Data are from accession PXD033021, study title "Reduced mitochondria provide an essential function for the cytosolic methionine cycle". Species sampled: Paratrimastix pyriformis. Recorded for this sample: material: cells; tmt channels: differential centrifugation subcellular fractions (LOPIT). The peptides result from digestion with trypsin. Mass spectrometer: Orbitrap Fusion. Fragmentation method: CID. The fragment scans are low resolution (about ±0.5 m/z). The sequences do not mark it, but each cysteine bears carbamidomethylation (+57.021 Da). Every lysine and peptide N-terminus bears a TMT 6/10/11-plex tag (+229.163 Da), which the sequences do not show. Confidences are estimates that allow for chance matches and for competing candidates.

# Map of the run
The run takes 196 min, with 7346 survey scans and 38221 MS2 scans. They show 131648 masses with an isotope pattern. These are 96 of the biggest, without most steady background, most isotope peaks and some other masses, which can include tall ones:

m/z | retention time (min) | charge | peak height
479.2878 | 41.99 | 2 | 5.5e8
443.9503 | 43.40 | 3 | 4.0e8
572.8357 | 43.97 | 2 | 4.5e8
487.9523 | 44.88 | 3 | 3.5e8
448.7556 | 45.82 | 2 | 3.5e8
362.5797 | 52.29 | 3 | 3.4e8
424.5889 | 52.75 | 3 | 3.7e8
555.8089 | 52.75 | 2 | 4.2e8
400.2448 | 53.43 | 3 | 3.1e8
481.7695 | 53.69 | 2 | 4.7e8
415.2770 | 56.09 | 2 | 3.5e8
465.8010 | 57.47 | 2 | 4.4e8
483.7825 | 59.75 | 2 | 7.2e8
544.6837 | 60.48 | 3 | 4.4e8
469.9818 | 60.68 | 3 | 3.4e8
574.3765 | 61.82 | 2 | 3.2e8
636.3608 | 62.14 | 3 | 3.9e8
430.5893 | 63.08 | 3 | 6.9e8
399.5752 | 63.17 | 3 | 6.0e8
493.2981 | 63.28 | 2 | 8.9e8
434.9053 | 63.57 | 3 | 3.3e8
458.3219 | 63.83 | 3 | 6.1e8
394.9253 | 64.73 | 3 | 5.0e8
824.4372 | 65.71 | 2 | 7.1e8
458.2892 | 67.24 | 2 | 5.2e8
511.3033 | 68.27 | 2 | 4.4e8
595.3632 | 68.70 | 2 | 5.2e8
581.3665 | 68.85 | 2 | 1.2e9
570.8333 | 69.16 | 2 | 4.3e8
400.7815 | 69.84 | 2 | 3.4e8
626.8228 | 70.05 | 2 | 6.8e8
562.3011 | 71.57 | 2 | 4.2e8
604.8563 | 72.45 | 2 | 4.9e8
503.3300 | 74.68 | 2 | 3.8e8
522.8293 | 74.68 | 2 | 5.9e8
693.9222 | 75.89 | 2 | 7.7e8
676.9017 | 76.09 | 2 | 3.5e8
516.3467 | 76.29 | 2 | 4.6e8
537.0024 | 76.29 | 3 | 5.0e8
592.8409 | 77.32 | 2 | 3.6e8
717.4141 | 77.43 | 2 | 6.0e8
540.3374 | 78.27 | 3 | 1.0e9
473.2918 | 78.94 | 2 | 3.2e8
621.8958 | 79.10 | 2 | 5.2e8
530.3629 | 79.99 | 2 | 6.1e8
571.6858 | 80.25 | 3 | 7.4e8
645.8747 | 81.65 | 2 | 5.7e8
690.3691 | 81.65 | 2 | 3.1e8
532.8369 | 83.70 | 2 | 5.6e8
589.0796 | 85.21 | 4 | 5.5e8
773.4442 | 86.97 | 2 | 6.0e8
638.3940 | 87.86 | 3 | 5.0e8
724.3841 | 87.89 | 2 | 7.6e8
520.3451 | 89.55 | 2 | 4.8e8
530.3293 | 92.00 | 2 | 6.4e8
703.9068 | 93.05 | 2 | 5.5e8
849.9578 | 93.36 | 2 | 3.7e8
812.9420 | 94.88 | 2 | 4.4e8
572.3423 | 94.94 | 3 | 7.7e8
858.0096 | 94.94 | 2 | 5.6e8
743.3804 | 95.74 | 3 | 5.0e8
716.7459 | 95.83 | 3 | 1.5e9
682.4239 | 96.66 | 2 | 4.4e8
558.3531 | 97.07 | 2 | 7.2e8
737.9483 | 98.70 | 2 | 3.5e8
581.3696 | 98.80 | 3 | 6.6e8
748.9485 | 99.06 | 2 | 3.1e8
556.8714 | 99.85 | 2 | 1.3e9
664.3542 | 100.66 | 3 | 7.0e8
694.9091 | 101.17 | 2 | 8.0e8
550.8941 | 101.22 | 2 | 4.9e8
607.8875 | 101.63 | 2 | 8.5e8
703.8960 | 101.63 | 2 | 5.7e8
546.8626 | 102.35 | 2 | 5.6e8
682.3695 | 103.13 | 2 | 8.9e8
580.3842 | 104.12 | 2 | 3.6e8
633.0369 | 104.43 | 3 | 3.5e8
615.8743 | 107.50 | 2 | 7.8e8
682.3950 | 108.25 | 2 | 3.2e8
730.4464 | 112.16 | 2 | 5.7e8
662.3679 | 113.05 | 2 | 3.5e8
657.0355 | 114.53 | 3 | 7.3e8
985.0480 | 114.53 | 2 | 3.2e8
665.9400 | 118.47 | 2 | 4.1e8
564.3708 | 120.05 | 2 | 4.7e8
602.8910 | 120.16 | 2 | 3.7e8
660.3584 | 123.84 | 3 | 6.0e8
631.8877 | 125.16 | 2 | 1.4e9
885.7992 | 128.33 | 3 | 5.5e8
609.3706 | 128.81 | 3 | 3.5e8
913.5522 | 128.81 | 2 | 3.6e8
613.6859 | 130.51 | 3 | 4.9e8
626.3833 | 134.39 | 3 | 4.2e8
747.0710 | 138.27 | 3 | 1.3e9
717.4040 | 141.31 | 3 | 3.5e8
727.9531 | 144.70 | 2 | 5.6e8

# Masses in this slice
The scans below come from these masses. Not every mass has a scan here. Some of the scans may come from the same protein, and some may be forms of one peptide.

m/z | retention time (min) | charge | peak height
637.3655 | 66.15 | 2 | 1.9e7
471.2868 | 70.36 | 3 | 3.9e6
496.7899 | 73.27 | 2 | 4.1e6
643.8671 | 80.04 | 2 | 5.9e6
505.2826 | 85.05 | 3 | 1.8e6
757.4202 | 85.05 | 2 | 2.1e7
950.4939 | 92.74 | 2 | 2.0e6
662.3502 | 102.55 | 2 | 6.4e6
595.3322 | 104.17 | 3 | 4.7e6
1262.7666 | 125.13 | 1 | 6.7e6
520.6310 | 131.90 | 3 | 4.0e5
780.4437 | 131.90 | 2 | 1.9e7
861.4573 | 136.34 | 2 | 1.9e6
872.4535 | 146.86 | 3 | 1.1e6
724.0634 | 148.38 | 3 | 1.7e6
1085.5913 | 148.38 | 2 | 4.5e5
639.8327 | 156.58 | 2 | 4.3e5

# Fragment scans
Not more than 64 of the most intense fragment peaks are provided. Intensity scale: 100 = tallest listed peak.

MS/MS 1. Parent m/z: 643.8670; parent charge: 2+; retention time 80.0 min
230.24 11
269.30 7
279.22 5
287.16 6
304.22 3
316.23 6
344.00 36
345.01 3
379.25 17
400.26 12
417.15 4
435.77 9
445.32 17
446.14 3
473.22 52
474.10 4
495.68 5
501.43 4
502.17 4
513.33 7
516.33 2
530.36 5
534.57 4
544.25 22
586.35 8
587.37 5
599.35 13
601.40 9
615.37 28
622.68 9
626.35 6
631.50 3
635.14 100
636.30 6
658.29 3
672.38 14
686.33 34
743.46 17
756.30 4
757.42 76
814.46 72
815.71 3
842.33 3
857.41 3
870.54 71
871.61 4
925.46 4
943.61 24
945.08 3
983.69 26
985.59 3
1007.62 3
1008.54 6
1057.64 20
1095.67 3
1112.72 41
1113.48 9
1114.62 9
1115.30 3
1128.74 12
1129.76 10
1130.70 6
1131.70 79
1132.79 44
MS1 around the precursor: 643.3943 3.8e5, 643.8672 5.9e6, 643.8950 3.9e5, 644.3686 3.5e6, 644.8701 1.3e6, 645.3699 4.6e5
Peptide call: NEAAAALLER
Conf.: 99%
Source protein: Highly reducing polyketide synthase sdnO (PAPYR_8743, A0ABQ8UFG9)
Fragment ions: y2 = 304.22, y3 = 417.15, y4 = 530.36, y5 = 601.40, y6 = 672.38, y7 = 743.46, y8 = 814.46, y9 = 943.61, b1 = 344.00, b2 = 473.22, b3 = 544.25, b4 = 615.37, b5 = 686.33, b6 = 757.42, b7 = 870.54, b8 = 983.69, b9 = 1112.72, y2-NH3 = 287.16, y3-NH3 = 400.26, y4-NH3 = 513.33, y9-H2O = 925.46, b9-NH3 = 1095.67, a1 = 316.23, a2 = 445.32, a3 = 516.33, precursor-H2O 2+ = 635.14, b2 13C = 474.10, b7 13C = 871.61

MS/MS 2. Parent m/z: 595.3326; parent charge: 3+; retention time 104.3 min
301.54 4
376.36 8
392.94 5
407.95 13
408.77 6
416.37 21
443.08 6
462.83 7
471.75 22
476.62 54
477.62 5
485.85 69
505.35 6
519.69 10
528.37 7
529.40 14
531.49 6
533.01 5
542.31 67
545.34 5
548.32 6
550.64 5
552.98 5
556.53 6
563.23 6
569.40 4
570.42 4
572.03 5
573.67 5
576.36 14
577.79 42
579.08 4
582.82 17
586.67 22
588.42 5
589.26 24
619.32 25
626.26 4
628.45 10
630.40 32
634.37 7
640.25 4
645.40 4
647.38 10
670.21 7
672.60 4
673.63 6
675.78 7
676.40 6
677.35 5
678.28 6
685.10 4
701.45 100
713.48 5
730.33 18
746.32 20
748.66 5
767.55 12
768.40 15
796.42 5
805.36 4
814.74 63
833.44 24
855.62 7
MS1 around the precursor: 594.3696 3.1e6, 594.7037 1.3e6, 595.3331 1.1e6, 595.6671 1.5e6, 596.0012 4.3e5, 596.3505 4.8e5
Peptide call: CWAVSHLATLGAIR
Conf.: 99%
Source protein: Highly reducing polyketide synthase sdnO (PAPYR_8743, A0ABQ8UFG9)
Fragment ions: y4 = 416.37, y5 = 529.40, y6 = 630.40, y7 = 701.45, y8 = 814.74, y8 2+ = 407.95, y9 2+ = 476.62, y10 2+ = 519.69, b2 = 576.36, b3 = 647.38, b4 = 746.32, b5 = 833.44, b6 2+ = 485.85, b7 2+ = 542.31, b8 2+ = 577.79, b9 2+ = 628.45, b11 2+ = 713.48, a2 = 548.32, a3 or b9-H2O 2+ = 619.32

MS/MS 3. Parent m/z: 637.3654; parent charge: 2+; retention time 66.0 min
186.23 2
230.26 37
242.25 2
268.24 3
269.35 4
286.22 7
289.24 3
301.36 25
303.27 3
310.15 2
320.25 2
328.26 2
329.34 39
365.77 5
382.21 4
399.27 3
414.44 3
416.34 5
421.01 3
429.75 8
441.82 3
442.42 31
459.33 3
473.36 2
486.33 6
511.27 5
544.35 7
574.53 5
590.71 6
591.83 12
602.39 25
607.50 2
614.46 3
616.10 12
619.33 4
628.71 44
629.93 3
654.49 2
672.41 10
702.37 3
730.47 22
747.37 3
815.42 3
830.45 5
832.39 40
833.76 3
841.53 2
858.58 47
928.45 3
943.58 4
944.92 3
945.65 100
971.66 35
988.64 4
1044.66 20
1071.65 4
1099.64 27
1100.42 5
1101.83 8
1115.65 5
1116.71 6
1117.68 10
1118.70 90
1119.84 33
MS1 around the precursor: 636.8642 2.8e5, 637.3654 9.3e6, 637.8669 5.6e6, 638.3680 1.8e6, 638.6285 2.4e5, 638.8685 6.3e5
Peptide call: VLCQQLQR
Conf.: 99%
Source protein: Highly reducing polyketide synthase sdnO (PAPYR_8743, A0ABQ8UFG9)
Fragment ions: y2 = 303.27, y3 = 416.34, y4 = 544.35, y5 = 672.41, y6 = 832.39, y7 = 945.65, y7 2+ = 473.36, b1 = 329.34, b2 = 442.42, b3 = 602.39, b4 = 730.47, b5 = 858.58, b6 = 971.66, b7 = 1099.64, y2-NH3 = 286.22, y3-NH3 = 399.27, y6-NH3 = 815.42, y7-NH3 = 928.45, b5-NH3 = 841.53, a1 = 301.36, a2 = 414.44, a3 = 574.53, a6 = 943.58, a7 = 1071.65, precursor-H2O 2+ = 628.71

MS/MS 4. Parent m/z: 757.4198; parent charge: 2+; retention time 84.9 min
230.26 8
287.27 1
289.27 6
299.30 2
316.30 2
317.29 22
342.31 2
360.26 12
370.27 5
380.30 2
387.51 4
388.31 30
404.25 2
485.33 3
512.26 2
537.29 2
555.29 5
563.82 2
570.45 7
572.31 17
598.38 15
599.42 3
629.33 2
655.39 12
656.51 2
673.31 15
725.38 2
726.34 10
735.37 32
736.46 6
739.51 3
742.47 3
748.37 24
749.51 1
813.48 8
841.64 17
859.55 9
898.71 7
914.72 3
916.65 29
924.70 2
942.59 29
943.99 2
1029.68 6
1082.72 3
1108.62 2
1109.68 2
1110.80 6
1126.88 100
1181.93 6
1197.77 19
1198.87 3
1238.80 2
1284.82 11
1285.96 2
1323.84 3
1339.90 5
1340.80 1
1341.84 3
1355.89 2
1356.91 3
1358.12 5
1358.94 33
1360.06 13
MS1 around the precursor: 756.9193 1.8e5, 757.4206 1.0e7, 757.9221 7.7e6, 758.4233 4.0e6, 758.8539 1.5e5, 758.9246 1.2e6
Peptide call: SAPIGWTPAAGTR
Conf.: 99%
Source protein: Highly reducing polyketide synthase sdnO (PAPYR_8743, A0ABQ8UFG9)
Fragment ions: y4 = 404.25, y6 = 572.31, y7 = 673.31, y8 = 859.55, y9 = 916.65, y10 = 1029.68, y11 = 1126.88, y12 = 1197.77, b1 = 317.29, b2 = 388.31, b3 = 485.33, b4 = 598.38, b5 = 655.39, b6 = 841.64, b7 = 942.59, b9 = 1110.80, b10 = 1181.93, b11 = 1238.80, b12 = 1339.90, y11-H2O = 1108.62, b2-H2O = 370.27, b7-H2O = 924.70, a1 = 289.27, a2 = 360.26, a4 = 570.45, a6 = 813.48, a9 = 1082.72, precursor-H2O 2+ = 748.37, y12 13C = 1198.87, b12 13C = 1340.80

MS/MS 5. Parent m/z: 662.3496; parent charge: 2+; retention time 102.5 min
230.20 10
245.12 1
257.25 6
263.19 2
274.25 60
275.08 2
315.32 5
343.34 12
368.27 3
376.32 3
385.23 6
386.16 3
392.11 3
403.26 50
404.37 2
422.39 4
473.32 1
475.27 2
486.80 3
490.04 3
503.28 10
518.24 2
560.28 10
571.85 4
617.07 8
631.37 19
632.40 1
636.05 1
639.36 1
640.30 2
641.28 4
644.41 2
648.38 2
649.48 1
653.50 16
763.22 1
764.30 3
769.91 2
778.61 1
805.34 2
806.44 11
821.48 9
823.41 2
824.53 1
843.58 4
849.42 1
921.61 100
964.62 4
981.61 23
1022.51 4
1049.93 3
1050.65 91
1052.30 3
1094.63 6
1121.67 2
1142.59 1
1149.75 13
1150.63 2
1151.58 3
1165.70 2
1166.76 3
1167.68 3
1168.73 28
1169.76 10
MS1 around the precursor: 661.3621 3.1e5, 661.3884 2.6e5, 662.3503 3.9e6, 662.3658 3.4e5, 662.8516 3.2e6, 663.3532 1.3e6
Peptide call: LCGVFDEVR
Conf.: 99%
Source protein: Highly reducing polyketide synthase sdnO (PAPYR_8743, A0ABQ8UFG9)
Fragment ions: y2 = 274.25, y3 = 403.26, y4 = 518.24, y6 = 764.30, y7 = 821.48, y8 = 981.61, b1 = 343.34, b2 = 503.28, b3 = 560.28, b5 = 806.44, b6 = 921.61, b7 = 1050.65, b8 = 1149.75, y2-NH3 = 257.25, y3-H2O = 385.23, y8-NH3 = 964.62, b4-H2O = 641.28, a1 = 315.32, a4 = 631.37, a7 = 1022.51, precursor-H2O 2+ = 653.50, y3 13C = 404.37, b8 13C = 1150.63

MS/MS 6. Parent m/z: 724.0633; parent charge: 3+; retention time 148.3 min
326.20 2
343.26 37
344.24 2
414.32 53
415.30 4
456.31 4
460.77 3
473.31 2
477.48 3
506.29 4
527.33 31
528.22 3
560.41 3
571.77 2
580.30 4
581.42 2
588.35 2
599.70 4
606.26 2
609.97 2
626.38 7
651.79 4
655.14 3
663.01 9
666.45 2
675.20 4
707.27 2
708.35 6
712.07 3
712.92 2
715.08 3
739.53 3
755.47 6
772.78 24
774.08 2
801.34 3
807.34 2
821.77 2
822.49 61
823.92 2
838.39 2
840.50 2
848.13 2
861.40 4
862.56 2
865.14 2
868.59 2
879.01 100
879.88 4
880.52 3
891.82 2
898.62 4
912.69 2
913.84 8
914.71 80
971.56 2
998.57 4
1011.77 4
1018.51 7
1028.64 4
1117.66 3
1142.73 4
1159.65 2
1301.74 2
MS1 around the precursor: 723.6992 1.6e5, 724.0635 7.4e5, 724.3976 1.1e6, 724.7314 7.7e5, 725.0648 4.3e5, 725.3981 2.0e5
Peptide call: LLAPGGCIMCLEVIAPAR
Conf.: 99%
Source protein: Highly reducing polyketide synthase sdnO (PAPYR_8743, A0ABQ8UFG9)
Fragment ions: y4 = 414.32, y5 = 527.33, y6 = 626.38, y7 = 755.47, y8 = 868.59, y9 = 1028.64, y10 = 1159.65, y10 2+ = 580.30, y14 2+ = 774.08, b2 = 456.31, b7 = 898.62, b9 = 1142.73, b12 2+ = 772.78, b14 2+ = 879.01, b17 2+ = 998.57, b7-H2O = 880.52, y3 or b1 = 343.26, y15 2+ or b13 2+ = 822.49, b15 2+ or y17 2+ = 914.71, y4 13C = 415.30, y5 13C = 528.22

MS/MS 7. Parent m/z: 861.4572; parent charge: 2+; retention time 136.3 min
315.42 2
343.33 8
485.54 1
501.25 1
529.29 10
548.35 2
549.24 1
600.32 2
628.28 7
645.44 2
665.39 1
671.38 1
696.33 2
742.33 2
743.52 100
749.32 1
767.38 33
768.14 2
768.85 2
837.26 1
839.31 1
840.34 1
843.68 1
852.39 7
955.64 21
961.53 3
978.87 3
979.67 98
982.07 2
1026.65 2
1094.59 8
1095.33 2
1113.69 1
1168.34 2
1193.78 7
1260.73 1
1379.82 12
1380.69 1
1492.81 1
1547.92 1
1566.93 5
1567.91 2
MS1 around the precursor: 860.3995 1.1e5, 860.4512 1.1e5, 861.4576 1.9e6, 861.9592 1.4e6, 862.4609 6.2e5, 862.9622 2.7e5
Peptide call: LWVDPDASFSLSR
Conf.: 99%
Source protein: Highly reducing polyketide synthase sdnO (PAPYR_8743, A0ABQ8UFG9)
Fragment ions: y6 = 696.33, y7 = 767.38, y9 = 979.67, y10 = 1094.59, y11 = 1193.78, y12 = 1379.82, b1 = 343.33, b2 = 529.29, b3 = 628.28, b4 = 743.52, b6 = 955.64, b7 = 1026.65, b8 = 1113.69, b9 = 1260.73, y9-H2O = 961.53, a1 = 315.42, a3 = 600.32, precursor-H2O 2+ = 852.39, y12 13C = 1380.69

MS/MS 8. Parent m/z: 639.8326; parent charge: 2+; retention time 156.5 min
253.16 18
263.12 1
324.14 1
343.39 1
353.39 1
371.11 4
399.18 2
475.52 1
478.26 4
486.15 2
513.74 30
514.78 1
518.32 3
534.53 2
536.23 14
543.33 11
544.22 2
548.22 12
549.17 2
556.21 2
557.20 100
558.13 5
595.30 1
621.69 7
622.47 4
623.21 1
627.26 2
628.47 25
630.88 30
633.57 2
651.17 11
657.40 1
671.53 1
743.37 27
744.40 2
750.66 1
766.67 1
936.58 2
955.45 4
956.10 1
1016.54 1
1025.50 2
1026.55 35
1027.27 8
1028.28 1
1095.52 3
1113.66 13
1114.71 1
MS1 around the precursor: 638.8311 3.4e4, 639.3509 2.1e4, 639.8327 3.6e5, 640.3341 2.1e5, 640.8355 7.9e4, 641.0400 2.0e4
Against scan 7, this peptide measures about 443.25 Da lighter. The peaks in common include that scan's b3, b4, b6, b7 and b8. Shifted by that mass: that scan's y6 to 253.16 (y2 here), y9 to 536.23 (y5 here), y10 to 651.17 (y6 here).
Peptide call: LWVDPDASF
Conf.: 99%
Source protein: Highly reducing polyketide synthase sdnO (PAPYR_8743, A0ABQ8UFG9)
Fragment ions: y2 = 253.16, y5 = 536.23, y6 = 651.17, b3 = 628.47, b4 = 743.37, b6 = 955.45, b7 = 1026.55, b8 = 1113.66, y5-H2O = 518.32, b8-H2O = 1095.52, precursor-H2O 2+ = 630.88, b4 13C = 744.40, b8 13C = 1114.71

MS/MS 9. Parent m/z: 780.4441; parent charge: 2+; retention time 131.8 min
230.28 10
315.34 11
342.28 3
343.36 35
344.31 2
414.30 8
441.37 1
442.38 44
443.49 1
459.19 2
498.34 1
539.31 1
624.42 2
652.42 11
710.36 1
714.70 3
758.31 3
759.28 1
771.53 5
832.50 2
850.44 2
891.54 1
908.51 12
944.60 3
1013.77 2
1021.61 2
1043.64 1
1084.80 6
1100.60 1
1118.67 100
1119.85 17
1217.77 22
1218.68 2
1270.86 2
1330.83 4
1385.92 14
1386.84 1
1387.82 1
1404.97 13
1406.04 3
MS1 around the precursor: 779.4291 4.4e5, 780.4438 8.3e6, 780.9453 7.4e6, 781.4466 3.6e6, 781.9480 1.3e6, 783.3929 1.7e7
Peptide call: LVPLPTYAWDR
Conf.: 99%
Source protein: Highly reducing polyketide synthase sdnO (PAPYR_8743, A0ABQ8UFG9)
Fragment ions: y7 = 908.51, y9 = 1118.67, y10 = 1217.77, b1 = 343.36, b2 = 442.38, b4 = 652.42, b7 = 1013.77, b8 = 1084.80, b9 = 1270.86, b10 = 1385.92, y9-H2O = 1100.60, a1 = 315.34, a2 = 414.30, a4 = 624.42, precursor-H2O 2+ = 771.53, b2 13C = 443.49, y9 13C = 1119.85, y10 13C = 1218.68, b10 13C = 1386.84

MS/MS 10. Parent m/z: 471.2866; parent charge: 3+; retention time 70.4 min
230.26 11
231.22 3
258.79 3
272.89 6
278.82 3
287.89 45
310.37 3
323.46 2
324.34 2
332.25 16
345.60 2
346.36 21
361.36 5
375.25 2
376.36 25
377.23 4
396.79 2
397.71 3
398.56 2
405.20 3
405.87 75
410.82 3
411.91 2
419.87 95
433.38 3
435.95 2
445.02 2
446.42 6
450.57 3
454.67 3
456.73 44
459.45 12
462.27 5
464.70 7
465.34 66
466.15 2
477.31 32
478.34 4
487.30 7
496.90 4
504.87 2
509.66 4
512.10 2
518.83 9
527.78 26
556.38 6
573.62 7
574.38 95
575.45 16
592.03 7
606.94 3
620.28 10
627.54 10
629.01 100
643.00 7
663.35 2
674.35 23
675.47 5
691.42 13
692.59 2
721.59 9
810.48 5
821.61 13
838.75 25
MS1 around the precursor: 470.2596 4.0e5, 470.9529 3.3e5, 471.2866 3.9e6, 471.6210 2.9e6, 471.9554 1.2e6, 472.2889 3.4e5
Peptide call: RGTFFPTK
Conf.: 99%
Source protein: Highly reducing polyketide synthase sdnO (PAPYR_8743, A0ABQ8UFG9)
Fragment ions: y1 = 376.36, y2 = 477.31, y3 = 574.38, y3 2+ = 287.89, y4 = 721.59, y4 2+ = 361.36, b4 = 691.42, b4 2+ = 346.36, b5 2+ = 419.87, b7 2+ = 518.83, y3-H2O = 556.38, b6-H2O 2+ or y2-H2O = 459.45, precursor-H2O 3+ = 465.34, y1 13C = 377.23, y2 13C = 478.34, y3 13C = 575.45, b4 13C = 692.59

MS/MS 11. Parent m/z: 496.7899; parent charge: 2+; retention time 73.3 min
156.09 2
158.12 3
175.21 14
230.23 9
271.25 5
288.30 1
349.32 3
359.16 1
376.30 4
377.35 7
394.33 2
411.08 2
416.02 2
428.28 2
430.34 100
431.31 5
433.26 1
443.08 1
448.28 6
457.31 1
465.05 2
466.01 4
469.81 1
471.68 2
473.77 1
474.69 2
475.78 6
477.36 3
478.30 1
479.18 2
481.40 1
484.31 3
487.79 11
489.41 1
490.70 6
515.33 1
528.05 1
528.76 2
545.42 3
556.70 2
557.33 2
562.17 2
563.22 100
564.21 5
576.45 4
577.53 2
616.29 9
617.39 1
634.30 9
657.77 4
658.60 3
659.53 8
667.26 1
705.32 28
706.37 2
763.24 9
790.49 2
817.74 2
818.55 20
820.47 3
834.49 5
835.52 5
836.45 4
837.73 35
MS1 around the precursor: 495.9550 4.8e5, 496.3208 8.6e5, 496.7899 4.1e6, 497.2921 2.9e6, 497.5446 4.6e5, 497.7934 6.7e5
Peptide call: FADAALR
Conf.: 99%
Source protein: Highly reducing polyketide synthase sdnO (PAPYR_8743, A0ABQ8UFG9)
Fragment ions: y1 = 175.21, y4 = 430.34, b1 = 377.35, b2 = 448.28, b3 = 563.22, b4 = 634.30, b5 = 705.32, b6 = 818.55, y1-NH3 = 158.12, y2-NH3 = 271.25, a1 = 349.32, y6 or b4-H2O = 616.29, precursor-H2O 2+ = 487.79, y4 13C = 431.31, b3 13C = 564.21, b5 13C = 706.37

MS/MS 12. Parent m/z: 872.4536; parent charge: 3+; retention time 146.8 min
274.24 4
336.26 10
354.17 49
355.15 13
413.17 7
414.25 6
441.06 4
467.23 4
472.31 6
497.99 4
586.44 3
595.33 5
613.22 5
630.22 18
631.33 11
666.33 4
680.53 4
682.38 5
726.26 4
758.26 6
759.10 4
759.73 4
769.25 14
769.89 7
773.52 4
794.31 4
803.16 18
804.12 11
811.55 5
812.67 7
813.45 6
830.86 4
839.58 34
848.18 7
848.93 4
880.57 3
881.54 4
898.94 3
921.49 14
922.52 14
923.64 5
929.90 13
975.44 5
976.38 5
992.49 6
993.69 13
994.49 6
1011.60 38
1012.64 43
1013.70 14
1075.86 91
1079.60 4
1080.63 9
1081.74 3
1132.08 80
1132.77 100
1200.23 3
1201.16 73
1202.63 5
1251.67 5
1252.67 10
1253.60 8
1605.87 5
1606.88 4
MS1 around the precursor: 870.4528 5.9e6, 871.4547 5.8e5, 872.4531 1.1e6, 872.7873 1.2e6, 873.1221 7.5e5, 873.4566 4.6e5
Peptide call: IEPIESIPAEDLSAYQYLHPT
Conf.: 99%
Source protein: Highly reducing polyketide synthase sdnO (PAPYR_8743, A0ABQ8UFG9)
Fragment ions: y3 = 354.17, y4 = 467.23, y5 = 630.22, y6 = 758.26, y7 = 921.49, y8 = 992.49, y9 = 1079.60, y14 2+ = 803.16, b2 = 472.31, b4 = 682.38, b5 = 811.55, b7 = 1011.60, b12 2+ = 769.25, b13 2+ = 812.67, b14 2+ = 848.18, b15 2+ = 929.90, b16 2+ = 993.69, b18 2+ = 1132.08, b19 2+ = 1200.23, y3-H2O = 336.26, y8-NH3 = 975.44, b6-H2O = 880.57, b13-H2O = 1605.87, a8 = 1080.63, y3 13C = 355.15, b13-H2O 13C = 1606.88

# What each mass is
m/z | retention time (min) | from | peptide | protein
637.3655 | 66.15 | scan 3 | VLCQQLQR | Highly reducing polyketide synthase sdnO (A0ABQ8UFG9)
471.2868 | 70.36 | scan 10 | RGTFFPTK | Highly reducing polyketide synthase sdnO (A0ABQ8UFG9)
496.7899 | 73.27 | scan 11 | FADAALR | Highly reducing polyketide synthase sdnO (A0ABQ8UFG9)
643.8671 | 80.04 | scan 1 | NEAAAALLER | Highly reducing polyketide synthase sdnO (A0ABQ8UFG9)
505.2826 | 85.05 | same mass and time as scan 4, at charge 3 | SAPIGWTPAAGTR | Highly reducing polyketide synthase sdnO (A0ABQ8UFG9)
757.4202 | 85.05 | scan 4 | SAPIGWTPAAGTR | Highly reducing polyketide synthase sdnO (A0ABQ8UFG9)
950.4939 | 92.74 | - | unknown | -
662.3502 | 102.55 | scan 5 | LCGVFDEVR | Highly reducing polyketide synthase sdnO (A0ABQ8UFG9)
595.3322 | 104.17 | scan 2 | CWAVSHLATLGAIR | Highly reducing polyketide synthase sdnO (A0ABQ8UFG9)
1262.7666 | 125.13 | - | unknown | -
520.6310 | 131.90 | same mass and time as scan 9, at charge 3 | LVPLPTYAWDR | Highly reducing polyketide synthase sdnO (A0ABQ8UFG9)
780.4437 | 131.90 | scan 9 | LVPLPTYAWDR | Highly reducing polyketide synthase sdnO (A0ABQ8UFG9)
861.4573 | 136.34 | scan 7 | LWVDPDASFSLSR | Highly reducing polyketide synthase sdnO (A0ABQ8UFG9)
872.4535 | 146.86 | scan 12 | IEPIESIPAEDLSAYQYLHPT | Highly reducing polyketide synthase sdnO (A0ABQ8UFG9)
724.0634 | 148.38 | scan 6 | LLAPGGCIMCLEVIAPAR | Highly reducing polyketide synthase sdnO (A0ABQ8UFG9)
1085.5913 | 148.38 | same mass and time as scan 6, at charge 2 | LLAPGGCIMCLEVIAPAR | Highly reducing polyketide synthase sdnO (A0ABQ8UFG9)
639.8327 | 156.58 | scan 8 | LWVDPDASF | Highly reducing polyketide synthase sdnO (A0ABQ8UFG9)

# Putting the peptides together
- Scans 1, 2, 3, 4, 5, 6, 7, 8, 9, 10, 11 and 12: 12 peptides of Highly reducing polyketide synthase sdnO (PAPYR_8743, A0ABQ8UFG9). These scans cover residues 980-990, 1189-1222, 1238-1245, 1260-1273, 1418-1430, 1493-1500, 1555-1564, 1672-1689, 1705-1711 and 1866-1874 of its 3497 residues.